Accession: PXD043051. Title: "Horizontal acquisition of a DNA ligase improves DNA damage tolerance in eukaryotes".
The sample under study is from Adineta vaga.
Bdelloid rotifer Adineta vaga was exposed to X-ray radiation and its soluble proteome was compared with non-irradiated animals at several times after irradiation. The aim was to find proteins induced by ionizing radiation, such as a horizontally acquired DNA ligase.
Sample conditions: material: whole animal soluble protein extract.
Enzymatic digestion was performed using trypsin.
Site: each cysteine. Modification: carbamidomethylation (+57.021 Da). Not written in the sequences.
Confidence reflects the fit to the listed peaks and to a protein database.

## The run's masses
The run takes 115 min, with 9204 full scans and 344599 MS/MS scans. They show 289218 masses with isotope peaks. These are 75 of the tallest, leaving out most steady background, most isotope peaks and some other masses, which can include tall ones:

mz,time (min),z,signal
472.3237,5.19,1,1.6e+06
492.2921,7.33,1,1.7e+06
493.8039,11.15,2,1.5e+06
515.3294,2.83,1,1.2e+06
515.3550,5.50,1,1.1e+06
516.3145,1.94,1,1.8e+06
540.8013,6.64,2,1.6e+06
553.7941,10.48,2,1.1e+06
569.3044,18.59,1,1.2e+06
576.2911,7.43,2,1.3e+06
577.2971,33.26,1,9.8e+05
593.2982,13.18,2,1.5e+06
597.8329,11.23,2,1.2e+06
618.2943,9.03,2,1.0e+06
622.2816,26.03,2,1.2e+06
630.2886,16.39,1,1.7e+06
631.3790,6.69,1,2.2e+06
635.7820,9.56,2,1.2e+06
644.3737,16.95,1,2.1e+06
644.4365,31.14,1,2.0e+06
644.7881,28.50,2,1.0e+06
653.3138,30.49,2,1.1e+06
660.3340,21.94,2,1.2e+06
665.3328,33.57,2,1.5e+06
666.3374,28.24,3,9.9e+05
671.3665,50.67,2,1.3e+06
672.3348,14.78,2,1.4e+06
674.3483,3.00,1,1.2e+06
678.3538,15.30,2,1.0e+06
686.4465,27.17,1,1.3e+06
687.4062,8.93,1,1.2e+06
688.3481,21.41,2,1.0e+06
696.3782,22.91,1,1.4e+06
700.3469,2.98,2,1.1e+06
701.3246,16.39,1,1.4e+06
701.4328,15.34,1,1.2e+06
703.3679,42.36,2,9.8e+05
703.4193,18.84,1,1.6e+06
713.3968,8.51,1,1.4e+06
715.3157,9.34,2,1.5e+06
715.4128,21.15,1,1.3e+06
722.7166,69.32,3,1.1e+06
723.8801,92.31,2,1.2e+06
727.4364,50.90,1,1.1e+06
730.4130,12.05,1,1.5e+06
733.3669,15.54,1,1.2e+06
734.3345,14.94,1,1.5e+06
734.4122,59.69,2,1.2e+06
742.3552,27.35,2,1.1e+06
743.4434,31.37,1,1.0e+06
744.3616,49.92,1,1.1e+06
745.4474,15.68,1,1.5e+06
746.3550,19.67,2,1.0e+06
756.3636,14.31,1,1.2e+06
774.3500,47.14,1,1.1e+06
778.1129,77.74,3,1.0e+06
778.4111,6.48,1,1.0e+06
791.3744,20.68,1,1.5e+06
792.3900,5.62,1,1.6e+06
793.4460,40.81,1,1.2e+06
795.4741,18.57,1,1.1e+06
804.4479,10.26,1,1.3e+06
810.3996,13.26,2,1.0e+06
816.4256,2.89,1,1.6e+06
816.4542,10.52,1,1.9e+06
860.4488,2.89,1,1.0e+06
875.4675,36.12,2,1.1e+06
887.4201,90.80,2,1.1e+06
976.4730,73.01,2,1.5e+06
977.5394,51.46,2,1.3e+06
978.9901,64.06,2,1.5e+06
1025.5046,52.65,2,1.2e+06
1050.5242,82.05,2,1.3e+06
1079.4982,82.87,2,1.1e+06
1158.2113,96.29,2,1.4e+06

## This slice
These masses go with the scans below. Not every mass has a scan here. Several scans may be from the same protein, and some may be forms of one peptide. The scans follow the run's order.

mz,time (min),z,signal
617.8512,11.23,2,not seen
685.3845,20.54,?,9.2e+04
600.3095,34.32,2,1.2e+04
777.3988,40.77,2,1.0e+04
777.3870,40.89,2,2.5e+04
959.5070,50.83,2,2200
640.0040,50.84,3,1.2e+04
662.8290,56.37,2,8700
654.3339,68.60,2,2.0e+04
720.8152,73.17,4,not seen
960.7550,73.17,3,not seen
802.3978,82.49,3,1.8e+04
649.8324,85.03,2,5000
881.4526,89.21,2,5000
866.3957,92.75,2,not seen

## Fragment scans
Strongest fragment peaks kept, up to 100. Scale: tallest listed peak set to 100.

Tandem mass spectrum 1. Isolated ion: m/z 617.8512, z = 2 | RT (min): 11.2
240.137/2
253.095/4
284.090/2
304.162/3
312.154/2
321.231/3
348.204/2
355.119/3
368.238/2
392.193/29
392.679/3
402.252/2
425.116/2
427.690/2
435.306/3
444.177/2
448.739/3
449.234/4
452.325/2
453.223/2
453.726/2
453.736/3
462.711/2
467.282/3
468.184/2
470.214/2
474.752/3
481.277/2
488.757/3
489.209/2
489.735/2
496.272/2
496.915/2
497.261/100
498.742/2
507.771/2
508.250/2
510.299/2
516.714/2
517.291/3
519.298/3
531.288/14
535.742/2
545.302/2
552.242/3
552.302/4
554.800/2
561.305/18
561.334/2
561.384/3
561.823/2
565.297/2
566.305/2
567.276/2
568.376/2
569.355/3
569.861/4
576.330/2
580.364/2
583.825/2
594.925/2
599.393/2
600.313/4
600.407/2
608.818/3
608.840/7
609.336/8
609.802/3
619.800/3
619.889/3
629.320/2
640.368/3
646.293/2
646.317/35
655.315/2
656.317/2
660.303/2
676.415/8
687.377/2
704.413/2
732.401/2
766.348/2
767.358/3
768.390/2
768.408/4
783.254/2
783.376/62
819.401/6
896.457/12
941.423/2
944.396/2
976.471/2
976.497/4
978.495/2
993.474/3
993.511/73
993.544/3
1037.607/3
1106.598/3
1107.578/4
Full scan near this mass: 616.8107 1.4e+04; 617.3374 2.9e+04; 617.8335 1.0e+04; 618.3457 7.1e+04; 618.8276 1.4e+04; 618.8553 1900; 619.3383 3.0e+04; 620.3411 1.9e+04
Call: LKPIHDENIR
P(correct): 99%
From: Protein-UDP acetylgalactosaminyltransferase 7 (XAT740_LOCUS977, A0A813Q4A5, Adineta ricciae)
Peak assignments:
mz,ion
402.252,y3
531.288,y4
646.317,y5
783.376,y6
392.193,y6^2+
896.457,y7
448.739,y7^2+
993.511,y8
497.261,y8^2+
561.305,y9^2+
452.325,b4
704.413,b6
766.348,y6-17
976.497,y8-17
552.302,y9-18^2+
321.231,b3-18
687.377,b6-17
676.415,a6
608.840,p-18^2+
609.336,p-17^2+
253.095,int. HD
348.204,int. PIH

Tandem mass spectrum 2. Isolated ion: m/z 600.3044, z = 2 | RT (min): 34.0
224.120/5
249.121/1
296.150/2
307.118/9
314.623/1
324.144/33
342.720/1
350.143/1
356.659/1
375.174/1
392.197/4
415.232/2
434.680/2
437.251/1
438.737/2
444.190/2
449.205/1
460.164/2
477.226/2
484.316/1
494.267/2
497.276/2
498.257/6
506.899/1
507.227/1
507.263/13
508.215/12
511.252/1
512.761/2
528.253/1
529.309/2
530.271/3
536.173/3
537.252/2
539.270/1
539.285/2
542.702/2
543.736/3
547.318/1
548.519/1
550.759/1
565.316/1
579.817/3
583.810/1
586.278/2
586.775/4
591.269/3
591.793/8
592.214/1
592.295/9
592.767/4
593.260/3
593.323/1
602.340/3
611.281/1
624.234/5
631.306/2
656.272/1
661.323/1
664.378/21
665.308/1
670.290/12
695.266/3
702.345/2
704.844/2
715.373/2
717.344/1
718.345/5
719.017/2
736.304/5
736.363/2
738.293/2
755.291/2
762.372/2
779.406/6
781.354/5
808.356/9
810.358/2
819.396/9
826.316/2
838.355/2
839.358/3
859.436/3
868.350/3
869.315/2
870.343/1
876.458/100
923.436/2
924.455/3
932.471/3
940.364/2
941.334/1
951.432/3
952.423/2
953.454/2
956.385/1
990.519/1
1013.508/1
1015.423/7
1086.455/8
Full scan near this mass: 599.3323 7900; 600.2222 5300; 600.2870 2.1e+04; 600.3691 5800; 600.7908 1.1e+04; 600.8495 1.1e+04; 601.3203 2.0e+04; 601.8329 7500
Call: WHPDVQVYR
P(correct): 99%
From: Protein-UDP acetylgalactosaminyltransferase 7 (XAT740_LOCUS977, A0A813Q4A5, Adineta ricciae)
Peak assignments:
mz,ion
437.251,y3
565.316,y4
664.378,y5
779.406,y6
876.458,y7
438.737,y7^2+
1013.508,y8
507.263,y8^2+
324.144,b2
762.372,y6-17
859.436,y7-17
498.257,y8-18^2+
296.150,a2
591.793,p-17^2+
539.285,int. PDVQV
702.345,int. PDVQVY
592.295,p-17^2+ 13C

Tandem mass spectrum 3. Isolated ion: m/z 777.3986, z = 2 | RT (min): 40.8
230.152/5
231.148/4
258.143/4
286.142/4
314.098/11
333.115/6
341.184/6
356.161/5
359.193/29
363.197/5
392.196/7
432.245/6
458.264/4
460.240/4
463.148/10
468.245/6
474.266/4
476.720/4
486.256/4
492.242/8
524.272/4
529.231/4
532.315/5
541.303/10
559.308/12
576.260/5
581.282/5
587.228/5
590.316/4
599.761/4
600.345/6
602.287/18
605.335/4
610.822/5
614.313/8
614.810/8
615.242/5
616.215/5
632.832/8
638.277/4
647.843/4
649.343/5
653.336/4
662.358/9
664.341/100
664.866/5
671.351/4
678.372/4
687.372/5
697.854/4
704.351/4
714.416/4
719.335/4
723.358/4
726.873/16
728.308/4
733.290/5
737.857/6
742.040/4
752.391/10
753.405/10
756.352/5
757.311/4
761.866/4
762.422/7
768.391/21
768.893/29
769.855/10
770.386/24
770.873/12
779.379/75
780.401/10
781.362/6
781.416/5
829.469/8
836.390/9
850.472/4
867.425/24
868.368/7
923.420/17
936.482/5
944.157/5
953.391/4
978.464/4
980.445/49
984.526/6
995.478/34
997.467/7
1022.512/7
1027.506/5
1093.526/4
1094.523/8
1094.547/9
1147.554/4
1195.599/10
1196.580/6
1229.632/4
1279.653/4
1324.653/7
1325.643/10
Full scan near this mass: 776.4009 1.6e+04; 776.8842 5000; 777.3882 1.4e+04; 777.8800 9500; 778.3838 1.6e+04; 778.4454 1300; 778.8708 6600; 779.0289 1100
Call: TKETVQDFIESTR
P(correct): 99%
From: Protein-UDP acetylgalactosaminyltransferase 7 (XAT740_LOCUS977, A0A813Q4A5, Adineta ricciae)
Peak assignments:
mz,ion
363.197,y3
492.242,y4
605.335,y5
752.391,y6
867.425,y7
995.478,y8
1094.547,y9
1195.599,y10
1324.653,y11
726.873,y12^2+
230.152,b2
359.193,b3
460.240,b4
559.308,b5
687.372,b6
978.464,y8-17
341.184,b3-18
541.303,b5-18
432.245,a4
768.391,p-18^2+
768.893,p-17^2+
458.264,int. KETV

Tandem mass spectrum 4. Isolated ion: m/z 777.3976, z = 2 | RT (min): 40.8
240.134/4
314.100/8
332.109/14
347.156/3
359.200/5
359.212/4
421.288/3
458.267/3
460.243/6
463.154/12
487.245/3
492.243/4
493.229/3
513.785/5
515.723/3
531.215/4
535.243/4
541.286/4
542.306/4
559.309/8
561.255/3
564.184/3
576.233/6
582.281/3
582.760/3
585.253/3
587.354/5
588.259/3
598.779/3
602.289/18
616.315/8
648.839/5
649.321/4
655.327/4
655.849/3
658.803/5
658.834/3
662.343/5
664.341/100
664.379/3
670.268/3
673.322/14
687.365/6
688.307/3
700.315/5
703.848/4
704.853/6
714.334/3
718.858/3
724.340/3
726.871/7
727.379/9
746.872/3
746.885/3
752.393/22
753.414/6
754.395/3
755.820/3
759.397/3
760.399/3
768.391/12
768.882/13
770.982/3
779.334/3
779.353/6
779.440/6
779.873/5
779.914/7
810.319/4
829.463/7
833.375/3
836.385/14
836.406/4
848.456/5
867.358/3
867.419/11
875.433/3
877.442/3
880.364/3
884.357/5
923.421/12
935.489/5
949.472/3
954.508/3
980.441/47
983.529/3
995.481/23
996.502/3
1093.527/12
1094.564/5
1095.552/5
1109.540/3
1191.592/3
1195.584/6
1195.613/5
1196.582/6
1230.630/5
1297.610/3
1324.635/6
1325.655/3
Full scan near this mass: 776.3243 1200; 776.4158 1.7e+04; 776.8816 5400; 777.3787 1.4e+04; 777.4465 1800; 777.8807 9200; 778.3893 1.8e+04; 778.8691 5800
Same precursor as scan 3 and at about the same time. Recurring here: that scan's y4, y6, y7, y8, y9, y10, y11 and y12^2+.
Call: TKETVQDFIESTR
P(correct): 99%
From: Protein-UDP acetylgalactosaminyltransferase 7 (XAT740_LOCUS977, A0A813Q4A5, Adineta ricciae)
Peak assignments:
mz,ion
492.243,y4
752.393,y6
867.419,y7
995.481,y8
1094.564,y9
1195.584,y10
1324.635,y11
726.871,y12^2+
460.243,b4
559.309,b5
687.365,b6
949.472,b8
1191.592,b10
768.391,p-18^2+
768.882,p-17^2+
727.379,y12^2+ 13C
1196.582,y10 13C

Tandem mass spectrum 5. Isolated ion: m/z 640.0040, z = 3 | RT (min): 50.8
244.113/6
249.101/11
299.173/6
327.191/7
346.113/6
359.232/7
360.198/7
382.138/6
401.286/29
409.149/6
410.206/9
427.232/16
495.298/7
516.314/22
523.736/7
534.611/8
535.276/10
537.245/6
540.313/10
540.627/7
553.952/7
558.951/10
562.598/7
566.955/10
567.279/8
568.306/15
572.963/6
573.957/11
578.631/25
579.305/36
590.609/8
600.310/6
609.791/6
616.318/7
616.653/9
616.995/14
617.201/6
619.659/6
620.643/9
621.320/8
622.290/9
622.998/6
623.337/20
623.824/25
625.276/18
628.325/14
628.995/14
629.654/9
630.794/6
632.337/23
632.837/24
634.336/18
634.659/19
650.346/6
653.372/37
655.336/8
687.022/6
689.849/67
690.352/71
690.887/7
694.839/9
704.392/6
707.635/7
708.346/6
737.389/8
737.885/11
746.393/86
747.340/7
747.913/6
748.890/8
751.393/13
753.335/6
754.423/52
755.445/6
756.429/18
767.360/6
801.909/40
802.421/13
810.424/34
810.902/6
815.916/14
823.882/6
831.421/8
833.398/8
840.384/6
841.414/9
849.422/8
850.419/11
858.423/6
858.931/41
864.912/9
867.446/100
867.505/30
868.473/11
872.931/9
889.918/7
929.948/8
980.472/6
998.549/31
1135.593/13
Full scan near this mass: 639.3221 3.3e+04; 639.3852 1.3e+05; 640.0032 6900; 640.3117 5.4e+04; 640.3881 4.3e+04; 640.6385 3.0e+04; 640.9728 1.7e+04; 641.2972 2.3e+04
Call: ALNQIDQHMITHD(+14.02)VLR
P(correct): 60%
Runners-up: ALNQIDQHMITHDVLR(+14.02) (25%)
Too few site-determining ions to place the modification firmly.
From: Protein-UDP acetylgalactosaminyltransferase 7 (XAT740_LOCUS977, A0A813Q4A5, Adineta ricciae)
Peak assignments (first sequence):
mz,ion
516.314,y4
653.372,y5
327.191,y5^2+
754.423,y6
867.505,y7
998.549,y8
1135.593,y9
568.306,y9^2+
632.337,y10^2+
689.849,y11^2+
746.393,y12^2+
810.424,y13^2+
867.446,y14^2+
578.631,y14^3+
299.173,b3
427.232,b4
540.313,b5
655.336,b6
815.916,b14^2+
737.389,y6-17
623.337,y10-18^2+
623.824,y10-17^2+
737.885,y12-17^2+
801.909,y13-17^2+
858.931,y14-17^2+
410.206,b4-17
634.336,p-17^3+
632.837,y10^2+ 13C
690.352,y11^2+ 13C

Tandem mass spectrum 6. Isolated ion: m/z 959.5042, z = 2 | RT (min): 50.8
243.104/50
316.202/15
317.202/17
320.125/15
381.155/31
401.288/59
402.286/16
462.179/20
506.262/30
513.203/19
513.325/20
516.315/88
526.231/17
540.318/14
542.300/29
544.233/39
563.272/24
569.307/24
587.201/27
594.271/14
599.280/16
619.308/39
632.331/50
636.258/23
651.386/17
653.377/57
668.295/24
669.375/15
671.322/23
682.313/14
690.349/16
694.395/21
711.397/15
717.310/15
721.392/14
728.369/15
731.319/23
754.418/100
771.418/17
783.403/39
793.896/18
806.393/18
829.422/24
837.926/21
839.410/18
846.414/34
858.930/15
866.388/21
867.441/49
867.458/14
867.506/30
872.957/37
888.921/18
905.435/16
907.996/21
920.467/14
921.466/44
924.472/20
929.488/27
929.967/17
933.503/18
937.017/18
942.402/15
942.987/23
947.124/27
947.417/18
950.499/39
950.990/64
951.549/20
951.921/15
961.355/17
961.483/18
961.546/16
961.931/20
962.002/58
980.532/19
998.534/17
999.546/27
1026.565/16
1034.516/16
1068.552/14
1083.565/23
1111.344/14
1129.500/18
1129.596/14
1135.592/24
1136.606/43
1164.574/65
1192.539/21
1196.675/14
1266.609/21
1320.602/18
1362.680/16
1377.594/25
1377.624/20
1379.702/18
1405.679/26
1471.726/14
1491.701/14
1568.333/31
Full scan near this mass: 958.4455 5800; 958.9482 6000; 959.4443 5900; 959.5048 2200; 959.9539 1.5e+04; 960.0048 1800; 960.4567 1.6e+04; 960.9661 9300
Call: ALNQIDQHMITHDVLR(+14.02)
P(correct): 65%
Runners-up: ALNQIDQHMITHD(+14.02)VLR (20%)
Too few site-determining ions to place the modification firmly.
From: Protein-UDP acetylgalactosaminyltransferase 7 (XAT740_LOCUS977, A0A813Q4A5, Adineta ricciae)
Peak assignments (first sequence):
mz,ion
401.288,y3
516.315,y4
653.377,y5
754.418,y6
867.506,y7
998.534,y8
1135.592,y9
632.331,y10^2+
867.441,y14^2+
540.318,b5
783.403,b7
920.467,b8
1164.574,b10
980.532,y8-18
858.930,y14-17^2+
950.499,p-18^2+
950.990,p-17^2+
381.155,int. DQH

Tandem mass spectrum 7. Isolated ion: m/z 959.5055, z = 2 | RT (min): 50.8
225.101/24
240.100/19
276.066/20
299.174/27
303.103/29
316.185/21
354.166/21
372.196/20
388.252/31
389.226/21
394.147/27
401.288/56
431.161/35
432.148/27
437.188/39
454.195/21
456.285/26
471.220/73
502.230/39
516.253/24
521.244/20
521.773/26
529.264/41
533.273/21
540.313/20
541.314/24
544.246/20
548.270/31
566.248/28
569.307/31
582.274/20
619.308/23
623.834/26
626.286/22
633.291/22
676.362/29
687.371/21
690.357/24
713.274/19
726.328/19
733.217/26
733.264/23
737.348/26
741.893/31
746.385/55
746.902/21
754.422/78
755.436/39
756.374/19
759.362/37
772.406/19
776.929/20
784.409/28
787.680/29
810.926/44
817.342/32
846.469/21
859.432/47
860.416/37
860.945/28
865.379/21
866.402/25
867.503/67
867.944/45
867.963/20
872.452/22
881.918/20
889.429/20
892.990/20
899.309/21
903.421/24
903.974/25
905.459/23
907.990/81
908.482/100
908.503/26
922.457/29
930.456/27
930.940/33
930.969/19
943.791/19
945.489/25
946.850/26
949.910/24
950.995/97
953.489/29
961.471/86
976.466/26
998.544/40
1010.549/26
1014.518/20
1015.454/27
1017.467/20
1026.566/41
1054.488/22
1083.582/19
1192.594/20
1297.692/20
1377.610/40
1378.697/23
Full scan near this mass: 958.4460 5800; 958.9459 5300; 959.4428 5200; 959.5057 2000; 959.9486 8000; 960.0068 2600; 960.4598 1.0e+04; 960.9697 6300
Call: ALNQIDQHMITHDVLR(+14.02)
P(correct): 35%
From: Protein-UDP acetylgalactosaminyltransferase 7 (XAT740_LOCUS977, A0A813Q4A5, Adineta ricciae), if the peptide is right
Peak assignments:
mz,ion
401.288,y3
754.422,y6
867.503,y7
998.544,y8
1378.697,y11
746.385,y12^2+
299.174,b3
540.313,b5
759.362,b13^2+
903.421,b8-17
950.995,p-17^2+

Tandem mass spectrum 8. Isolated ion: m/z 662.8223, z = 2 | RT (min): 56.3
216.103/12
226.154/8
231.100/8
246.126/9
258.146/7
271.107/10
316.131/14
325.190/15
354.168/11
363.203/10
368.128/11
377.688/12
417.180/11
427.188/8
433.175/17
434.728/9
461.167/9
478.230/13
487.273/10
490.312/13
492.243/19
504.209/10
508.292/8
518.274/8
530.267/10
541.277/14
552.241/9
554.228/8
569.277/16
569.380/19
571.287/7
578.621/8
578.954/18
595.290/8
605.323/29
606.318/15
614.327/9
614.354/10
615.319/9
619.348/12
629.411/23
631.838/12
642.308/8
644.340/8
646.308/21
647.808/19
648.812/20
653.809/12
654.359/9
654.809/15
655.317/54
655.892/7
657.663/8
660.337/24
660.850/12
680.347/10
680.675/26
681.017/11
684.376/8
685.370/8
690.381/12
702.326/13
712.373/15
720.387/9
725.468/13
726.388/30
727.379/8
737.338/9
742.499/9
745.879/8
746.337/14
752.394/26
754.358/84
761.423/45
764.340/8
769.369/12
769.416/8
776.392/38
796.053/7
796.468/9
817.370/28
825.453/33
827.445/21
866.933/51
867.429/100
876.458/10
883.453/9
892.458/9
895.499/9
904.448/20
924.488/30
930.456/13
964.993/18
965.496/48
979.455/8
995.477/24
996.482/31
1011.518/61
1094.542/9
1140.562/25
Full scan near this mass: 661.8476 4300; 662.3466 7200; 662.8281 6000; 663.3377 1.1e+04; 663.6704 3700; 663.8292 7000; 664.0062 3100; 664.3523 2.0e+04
Relative to scan 4, the neutral mass is about 229.15 Da lighter. The peaks in common include scan 4's y4, y6, y7, y8 and y9. Shifted by that mass: scan 4's b4 to 231.100 (b2 here).
Call: ETVQDFIESTR
P(correct): 90%
From: Protein-UDP acetylgalactosaminyltransferase 7 (XAT740_LOCUS977, A0A813Q4A5, Adineta ricciae)
Peak assignments:
mz,ion
363.203,y3
492.243,y4
605.323,y5
752.394,y6
867.429,y7
995.477,y8
1094.542,y9
231.100,b2
653.809,p-18^2+

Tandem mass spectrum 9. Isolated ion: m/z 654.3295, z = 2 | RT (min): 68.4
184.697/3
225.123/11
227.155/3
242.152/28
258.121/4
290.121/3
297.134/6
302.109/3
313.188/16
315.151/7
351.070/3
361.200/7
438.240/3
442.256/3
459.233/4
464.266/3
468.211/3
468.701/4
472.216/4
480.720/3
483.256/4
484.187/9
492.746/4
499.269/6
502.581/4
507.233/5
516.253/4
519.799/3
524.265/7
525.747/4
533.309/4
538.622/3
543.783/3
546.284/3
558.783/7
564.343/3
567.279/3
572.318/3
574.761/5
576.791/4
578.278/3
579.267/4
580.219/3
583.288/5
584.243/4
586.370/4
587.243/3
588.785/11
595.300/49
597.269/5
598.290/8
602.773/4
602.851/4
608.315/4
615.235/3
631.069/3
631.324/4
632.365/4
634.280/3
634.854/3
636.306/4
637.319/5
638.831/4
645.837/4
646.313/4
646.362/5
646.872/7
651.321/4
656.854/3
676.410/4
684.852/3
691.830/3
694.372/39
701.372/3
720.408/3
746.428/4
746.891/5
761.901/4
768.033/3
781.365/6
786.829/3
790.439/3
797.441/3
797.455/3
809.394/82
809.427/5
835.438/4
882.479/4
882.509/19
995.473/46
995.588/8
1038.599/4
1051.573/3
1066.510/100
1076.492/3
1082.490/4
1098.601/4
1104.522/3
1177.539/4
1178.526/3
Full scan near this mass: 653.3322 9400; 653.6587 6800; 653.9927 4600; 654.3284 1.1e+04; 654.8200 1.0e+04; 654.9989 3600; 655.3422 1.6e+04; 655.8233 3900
Call: LQAWDVAYWR
P(correct): 99%
From: Protein-UDP acetylgalactosaminyltransferase 7 (XAT740_LOCUS977, A0A813Q4A5, Adineta ricciae)
Peak assignments:
mz,ion
361.200,y2
524.265,y3
595.300,y4
694.372,y5
809.394,y6
995.473,y7
1066.510,y8
242.152,b2
313.188,b3
499.269,b4
507.233,y3-17
578.278,y4-17
1177.539,y9-17
588.785,y9-18^2+
225.123,b2-17
597.269,b5-17

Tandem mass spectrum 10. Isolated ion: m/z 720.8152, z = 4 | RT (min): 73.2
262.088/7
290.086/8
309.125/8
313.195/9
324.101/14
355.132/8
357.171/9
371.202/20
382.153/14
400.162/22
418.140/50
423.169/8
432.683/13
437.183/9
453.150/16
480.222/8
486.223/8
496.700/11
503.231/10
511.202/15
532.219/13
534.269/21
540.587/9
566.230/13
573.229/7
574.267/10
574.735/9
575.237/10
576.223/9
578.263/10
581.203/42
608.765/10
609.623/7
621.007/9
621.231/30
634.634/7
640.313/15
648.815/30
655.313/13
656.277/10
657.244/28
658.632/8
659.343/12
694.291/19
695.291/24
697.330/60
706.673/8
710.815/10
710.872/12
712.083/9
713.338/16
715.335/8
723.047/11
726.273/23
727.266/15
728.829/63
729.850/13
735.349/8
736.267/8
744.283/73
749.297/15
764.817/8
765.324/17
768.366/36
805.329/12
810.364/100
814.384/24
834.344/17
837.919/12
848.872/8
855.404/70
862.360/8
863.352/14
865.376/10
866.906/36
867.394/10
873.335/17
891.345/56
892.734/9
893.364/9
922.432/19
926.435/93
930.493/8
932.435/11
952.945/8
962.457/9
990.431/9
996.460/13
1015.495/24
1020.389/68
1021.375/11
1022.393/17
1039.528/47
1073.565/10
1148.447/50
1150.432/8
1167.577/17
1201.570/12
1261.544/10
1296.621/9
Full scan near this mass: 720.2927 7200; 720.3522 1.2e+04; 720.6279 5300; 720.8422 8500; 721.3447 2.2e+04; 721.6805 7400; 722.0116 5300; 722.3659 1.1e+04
Call: DFHPCSFEQIYCEQLASAYYSHK
P(correct): 99%
From: Protein-UDP acetylgalactosaminyltransferase 7 (XAT740_LOCUS977, A0A813Q4A5, Adineta ricciae)
Peak assignments:
mz,ion
371.202,y3
534.269,y4
697.330,y5
768.366,y6
855.404,y7
926.435,y8
1039.528,y9
1167.577,y10
1296.621,y11
648.815,y11^2+
728.829,y12^2+
486.223,y12^3+
810.364,y13^2+
866.906,y14^2+
578.263,y14^3+
400.162,b3
657.244,b5
744.283,b6
891.345,b7
1020.389,b8
1148.447,b9
574.735,b9^2+
1261.544,b10
922.432,y15-17^2+
382.153,b3-18
726.273,b6-18
873.335,b7-18
863.352,a7
324.101,int. YC
418.140,int. CEQ
437.183,int. IYC
566.230,int. IYCE
581.203,int. YCEQ
621.231,int. PCSFE
749.297,int. PCSFEQ
575.237,b9^2+ 13C

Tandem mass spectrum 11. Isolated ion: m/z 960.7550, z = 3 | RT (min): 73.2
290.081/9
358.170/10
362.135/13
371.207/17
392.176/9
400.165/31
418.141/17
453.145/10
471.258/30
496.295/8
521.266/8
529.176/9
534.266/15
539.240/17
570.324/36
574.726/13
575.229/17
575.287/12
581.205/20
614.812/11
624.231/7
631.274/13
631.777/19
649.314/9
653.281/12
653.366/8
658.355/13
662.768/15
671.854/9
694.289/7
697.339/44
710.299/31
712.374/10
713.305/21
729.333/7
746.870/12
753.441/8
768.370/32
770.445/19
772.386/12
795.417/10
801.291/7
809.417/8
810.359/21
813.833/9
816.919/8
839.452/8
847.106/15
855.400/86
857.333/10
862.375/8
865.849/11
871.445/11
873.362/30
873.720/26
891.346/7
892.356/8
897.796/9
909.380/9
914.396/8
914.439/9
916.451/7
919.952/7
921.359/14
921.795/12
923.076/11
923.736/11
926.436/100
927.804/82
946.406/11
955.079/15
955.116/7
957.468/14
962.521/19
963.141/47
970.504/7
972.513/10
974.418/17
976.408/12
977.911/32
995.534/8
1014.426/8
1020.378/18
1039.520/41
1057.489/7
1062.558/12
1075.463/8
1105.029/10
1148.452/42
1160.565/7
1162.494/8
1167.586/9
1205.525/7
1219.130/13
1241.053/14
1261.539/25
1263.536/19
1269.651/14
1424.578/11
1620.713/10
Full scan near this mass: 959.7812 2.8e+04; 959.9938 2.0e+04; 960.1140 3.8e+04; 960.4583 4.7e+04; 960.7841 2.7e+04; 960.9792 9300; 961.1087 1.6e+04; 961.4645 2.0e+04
The same neutral mass as scan 10, in a different charge state and at about the same time. Recurring here: scan 10's y4, y5, y6, y7, y8, y9, y10 and y13^2+.
Call: DFHPCSFEQIYCEQLASAYYSHK
P(correct): 99%
From: Protein-UDP acetylgalactosaminyltransferase 7 (XAT740_LOCUS977, A0A813Q4A5, Adineta ricciae)
Peak assignments:
mz,ion
371.207,y3
534.266,y4
697.339,y5
768.370,y6
855.400,y7
926.436,y8
1039.520,y9
1167.586,y10
810.359,y13^2+
1241.053,y20^2+
400.165,b3
891.346,b7
1020.378,b8
1148.452,b9
574.726,b9^2+
1261.539,b10
631.274,b10^2+
1424.578,b11
857.333,b13^2+
921.359,b14^2+
977.911,b15^2+
575.287,y10-18^2+
955.079,p-17^3+
418.141,int. CEQ
453.145,int. YCE
581.205,int. YCEQ
575.229,b9^2+ 13C
631.777,b10^2+ 13C
Further peaks fit a co-eluting peptide: TQQLVSLSEQNLVDCSTTYGNFGCR (3+), giving b3 358.170, b4 471.258, y4 539.240, b5 570.324, y5 653.281, b7 770.445, y7 873.362, y8 974.418, y9 1075.463, y10 1162.494

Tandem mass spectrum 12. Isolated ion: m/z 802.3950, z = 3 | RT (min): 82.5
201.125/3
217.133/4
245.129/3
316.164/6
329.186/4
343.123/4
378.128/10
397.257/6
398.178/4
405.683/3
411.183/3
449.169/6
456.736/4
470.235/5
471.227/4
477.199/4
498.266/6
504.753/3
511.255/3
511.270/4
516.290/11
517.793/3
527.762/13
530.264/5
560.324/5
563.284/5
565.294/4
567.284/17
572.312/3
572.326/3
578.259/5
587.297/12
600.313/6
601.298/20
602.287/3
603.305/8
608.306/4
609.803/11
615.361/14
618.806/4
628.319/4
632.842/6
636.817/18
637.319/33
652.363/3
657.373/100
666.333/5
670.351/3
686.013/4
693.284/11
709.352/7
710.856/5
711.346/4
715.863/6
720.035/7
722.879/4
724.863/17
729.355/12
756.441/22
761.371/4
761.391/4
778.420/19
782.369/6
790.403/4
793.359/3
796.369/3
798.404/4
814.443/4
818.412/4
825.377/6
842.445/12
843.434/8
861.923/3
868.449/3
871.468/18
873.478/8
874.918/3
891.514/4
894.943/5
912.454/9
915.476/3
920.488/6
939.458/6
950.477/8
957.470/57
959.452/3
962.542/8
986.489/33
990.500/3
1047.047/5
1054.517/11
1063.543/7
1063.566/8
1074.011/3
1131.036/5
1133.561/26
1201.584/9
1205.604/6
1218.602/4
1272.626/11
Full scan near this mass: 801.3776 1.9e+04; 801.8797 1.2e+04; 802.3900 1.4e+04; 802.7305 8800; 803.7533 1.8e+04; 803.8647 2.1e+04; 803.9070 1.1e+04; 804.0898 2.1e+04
Call: TFTHLELDPFAFDDVPYHIK
P(correct): 99%
From: Protein-UDP acetylgalactosaminyltransferase 7 (XAT740_LOCUS977, A0A813Q4A5, Adineta ricciae)
Peak assignments:
mz,ion
397.257,y3
560.324,y4
657.373,y5
329.186,y5^2+
756.441,y6
871.468,y7
986.489,y8
1133.561,y9
567.284,y9^2+
724.863,y12^2+
782.369,y13^2+
686.013,y17^3+
600.313,b5
729.355,b6
842.445,b7
957.470,b8
1054.517,b9
527.762,b9^2+
1201.584,b10
601.298,b10^2+
1272.626,b11
636.817,b11^2+
825.377,b14^2+
874.918,b15^2+
715.863,y12-18^2+
711.346,b6-18
939.458,b8-18
470.235,b8-18^2+
814.443,a7
217.133,int. PF-28
245.129,int. PF
316.164,int. PFA
378.128,int. FDD
449.169,int. AFDD
477.199,int. FDDV
578.259,int. PFAFD
693.284,int. PFAFDD

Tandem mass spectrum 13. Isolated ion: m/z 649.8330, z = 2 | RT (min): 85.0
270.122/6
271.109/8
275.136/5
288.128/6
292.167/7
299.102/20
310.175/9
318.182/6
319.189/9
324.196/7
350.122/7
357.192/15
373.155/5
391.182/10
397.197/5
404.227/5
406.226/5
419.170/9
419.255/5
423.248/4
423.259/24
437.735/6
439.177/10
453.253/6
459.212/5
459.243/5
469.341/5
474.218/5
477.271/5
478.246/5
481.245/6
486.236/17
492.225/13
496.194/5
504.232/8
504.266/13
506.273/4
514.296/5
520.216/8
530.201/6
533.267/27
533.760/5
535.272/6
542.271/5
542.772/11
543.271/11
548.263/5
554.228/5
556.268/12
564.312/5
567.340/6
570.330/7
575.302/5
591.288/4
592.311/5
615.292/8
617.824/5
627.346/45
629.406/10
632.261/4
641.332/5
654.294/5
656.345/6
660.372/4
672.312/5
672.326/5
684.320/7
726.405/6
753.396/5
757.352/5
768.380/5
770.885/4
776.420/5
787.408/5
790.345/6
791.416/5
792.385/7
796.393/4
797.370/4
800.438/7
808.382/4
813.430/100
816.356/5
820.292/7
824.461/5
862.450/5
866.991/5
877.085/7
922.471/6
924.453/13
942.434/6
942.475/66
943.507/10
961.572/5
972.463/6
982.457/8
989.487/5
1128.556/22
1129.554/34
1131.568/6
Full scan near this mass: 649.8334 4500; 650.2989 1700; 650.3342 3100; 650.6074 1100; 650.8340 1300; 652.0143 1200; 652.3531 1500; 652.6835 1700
Call: GIWEWGFLYK
P(correct): 99%
From: Protein-UDP acetylgalactosaminyltransferase 7 (XAT740_LOCUS977, A0A813Q4A5, Adineta ricciae)
Peak assignments:
mz,ion
310.175,y2
423.259,y3
570.330,y4
627.346,y5
813.430,y6
942.475,y7
1128.556,y8
357.192,b3
486.236,b4
672.312,b5
989.487,b8
292.167,y2-18
406.226,y3-17
796.393,y6-17
924.453,y7-18
556.268,y8-17^2+
654.294,b5-18
318.182,int. GFL
481.245,int. GFLY
520.216,int. EWGF
615.292,int. IWEW

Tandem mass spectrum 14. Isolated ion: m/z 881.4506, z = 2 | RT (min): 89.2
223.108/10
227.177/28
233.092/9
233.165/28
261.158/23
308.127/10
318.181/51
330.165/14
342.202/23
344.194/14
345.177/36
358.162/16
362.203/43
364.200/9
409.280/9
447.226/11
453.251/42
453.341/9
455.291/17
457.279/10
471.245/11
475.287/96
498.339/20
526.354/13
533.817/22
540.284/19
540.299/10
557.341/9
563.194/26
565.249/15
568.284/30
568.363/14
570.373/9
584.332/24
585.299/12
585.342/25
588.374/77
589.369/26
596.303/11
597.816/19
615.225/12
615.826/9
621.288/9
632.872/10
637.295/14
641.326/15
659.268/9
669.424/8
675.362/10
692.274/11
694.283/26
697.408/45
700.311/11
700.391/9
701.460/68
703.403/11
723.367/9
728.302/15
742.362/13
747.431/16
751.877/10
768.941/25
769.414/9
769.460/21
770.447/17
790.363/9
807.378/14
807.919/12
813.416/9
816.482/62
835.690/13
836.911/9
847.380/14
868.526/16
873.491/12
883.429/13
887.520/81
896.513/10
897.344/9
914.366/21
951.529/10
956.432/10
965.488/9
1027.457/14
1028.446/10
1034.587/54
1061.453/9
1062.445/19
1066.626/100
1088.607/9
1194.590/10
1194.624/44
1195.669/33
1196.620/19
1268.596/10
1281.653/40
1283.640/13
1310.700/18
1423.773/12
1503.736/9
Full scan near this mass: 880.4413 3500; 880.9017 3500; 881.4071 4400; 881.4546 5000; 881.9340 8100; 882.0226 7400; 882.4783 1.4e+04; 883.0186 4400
Call: FLGYSCFADIVLQTK
P(correct): 95%
Runners-up: FLGYSCFADILVQTK (5%)
The order of two neighbouring residues is in doubt.
From: a variant or close relative of Protein-UDP acetylgalactosaminyltransferase 7 (XAT740_LOCUS977, A0A813Q4A5, Adineta ricciae)
Peak assignments (first sequence):
mz,ion
588.374,y5
701.460,y6
816.482,y7
887.520,y8
1034.587,y9
1194.624,y10
597.816,y10^2+
1281.653,y11
641.326,y11^2+
807.919,y14^2+
261.158,b2
318.181,b3
568.284,b5
728.302,b6
1061.453,b9
742.362,y13-18^2+
233.165,a2
540.284,a5
700.311,a6
308.127,int. GYS
447.226,int. FADI
Further peaks fit a co-eluting peptide: LLILDEPTVGVDPLLR (2+), giving b2 227.177, b4 453.341, y4 498.339, y7 769.460, y8 868.526, y10 1066.626, y11 1195.669, y12 1310.700, y13 1423.773

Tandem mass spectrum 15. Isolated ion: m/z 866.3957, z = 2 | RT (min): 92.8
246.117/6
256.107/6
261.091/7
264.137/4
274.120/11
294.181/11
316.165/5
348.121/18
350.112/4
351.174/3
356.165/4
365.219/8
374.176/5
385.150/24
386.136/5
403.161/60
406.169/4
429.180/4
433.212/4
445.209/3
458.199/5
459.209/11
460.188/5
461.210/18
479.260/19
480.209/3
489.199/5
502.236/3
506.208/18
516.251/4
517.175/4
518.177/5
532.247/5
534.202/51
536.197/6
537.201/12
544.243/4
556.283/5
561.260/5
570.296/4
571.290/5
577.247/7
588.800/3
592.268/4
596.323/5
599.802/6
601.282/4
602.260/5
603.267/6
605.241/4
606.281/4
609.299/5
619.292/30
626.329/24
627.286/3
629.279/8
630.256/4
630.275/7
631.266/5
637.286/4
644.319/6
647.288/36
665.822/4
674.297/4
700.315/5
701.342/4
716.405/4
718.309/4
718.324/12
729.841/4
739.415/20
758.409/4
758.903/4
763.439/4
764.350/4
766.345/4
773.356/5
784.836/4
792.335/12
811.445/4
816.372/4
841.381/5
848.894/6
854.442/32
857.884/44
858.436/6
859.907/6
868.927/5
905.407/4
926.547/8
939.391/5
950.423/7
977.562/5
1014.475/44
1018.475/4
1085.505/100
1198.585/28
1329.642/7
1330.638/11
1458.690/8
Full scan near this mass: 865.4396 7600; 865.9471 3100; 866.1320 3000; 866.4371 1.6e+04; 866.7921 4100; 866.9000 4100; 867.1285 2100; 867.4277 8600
Call: WSEMIACDLFNAFK
P(correct): 99%
From: Protein-UDP acetylgalactosaminyltransferase 7 (XAT740_LOCUS977, A0A813Q4A5, Adineta ricciae)
Peak assignments:
mz,ion
294.181,y2
365.219,y3
479.260,y4
626.329,y5
739.415,y6
854.442,y7
1014.475,y8
1085.505,y9
1198.585,y10
599.802,y10^2+
1329.642,y11
1458.690,y12
729.841,y12^2+
773.356,y13^2+
274.120,b2
403.161,b3
534.202,b4
647.288,b5
718.324,b6
609.299,y5-17
764.350,y13-18^2+
256.107,b2-18
385.150,b3-18
629.279,b5-18
700.315,b6-18
506.208,a4
619.292,a5
857.884,p-17^2+
261.091,int. EM
348.121,int. SEM
356.165,int. EMI-18
374.176,int. EMI
445.209,int. EMIA
460.188,int. IACD
461.210,int. SEMI
1330.638,y11 13C

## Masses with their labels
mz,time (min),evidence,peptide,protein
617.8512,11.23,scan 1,LKPIHDENIR,Protein-UDP acetylgalactosaminyltransferase 7 (A0A813Q4A5)
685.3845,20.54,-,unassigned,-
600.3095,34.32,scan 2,WHPDVQVYR,Protein-UDP acetylgalactosaminyltransferase 7 (A0A813Q4A5)
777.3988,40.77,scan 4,TKETVQDFIESTR,Protein-UDP acetylgalactosaminyltransferase 7 (A0A813Q4A5)
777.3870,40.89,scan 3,TKETVQDFIESTR,Protein-UDP acetylgalactosaminyltransferase 7 (A0A813Q4A5)
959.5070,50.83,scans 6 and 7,ALNQIDQHMITHDVLR(+14.02) (site uncertain),Protein-UDP acetylgalactosaminyltransferase 7 (A0A813Q4A5)
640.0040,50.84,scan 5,ALNQIDQHMITHD(+14.02)VLR (site uncertain),Protein-UDP acetylgalactosaminyltransferase 7 (A0A813Q4A5)
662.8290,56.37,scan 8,ETVQDFIESTR,Protein-UDP acetylgalactosaminyltransferase 7 (A0A813Q4A5)
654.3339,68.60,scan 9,LQAWDVAYWR,Protein-UDP acetylgalactosaminyltransferase 7 (A0A813Q4A5)
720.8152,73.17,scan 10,DFHPCSFEQIYCEQLASAYYSHK,Protein-UDP acetylgalactosaminyltransferase 7 (A0A813Q4A5)
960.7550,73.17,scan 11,DFHPCSFEQIYCEQLASAYYSHK,Protein-UDP acetylgalactosaminyltransferase 7 (A0A813Q4A5)
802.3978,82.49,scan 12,TFTHLELDPFAFDDVPYHIK,Protein-UDP acetylgalactosaminyltransferase 7 (A0A813Q4A5)
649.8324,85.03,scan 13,GIWEWGFLYK,Protein-UDP acetylgalactosaminyltransferase 7 (A0A813Q4A5)
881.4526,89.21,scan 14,FLGYSCFADIVLQTK,a variant or close relative of Protein-UDP acetylgalactosaminyltransferase 7 (A0A813Q4A5)
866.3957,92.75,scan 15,WSEMIACDLFNAFK,Protein-UDP acetylgalactosaminyltransferase 7 (A0A813Q4A5)

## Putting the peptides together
- Scans 1, 2, 3, 4, 5, 6, 8, 9, 10, 11, 12, 13, 14 and 15: 11 peptides of Protein-UDP acetylgalactosaminyltransferase 7 (XAT740_LOCUS977, A0A813Q4A5, Adineta ricciae) or of its close relatives. Scan 7 may belong here too.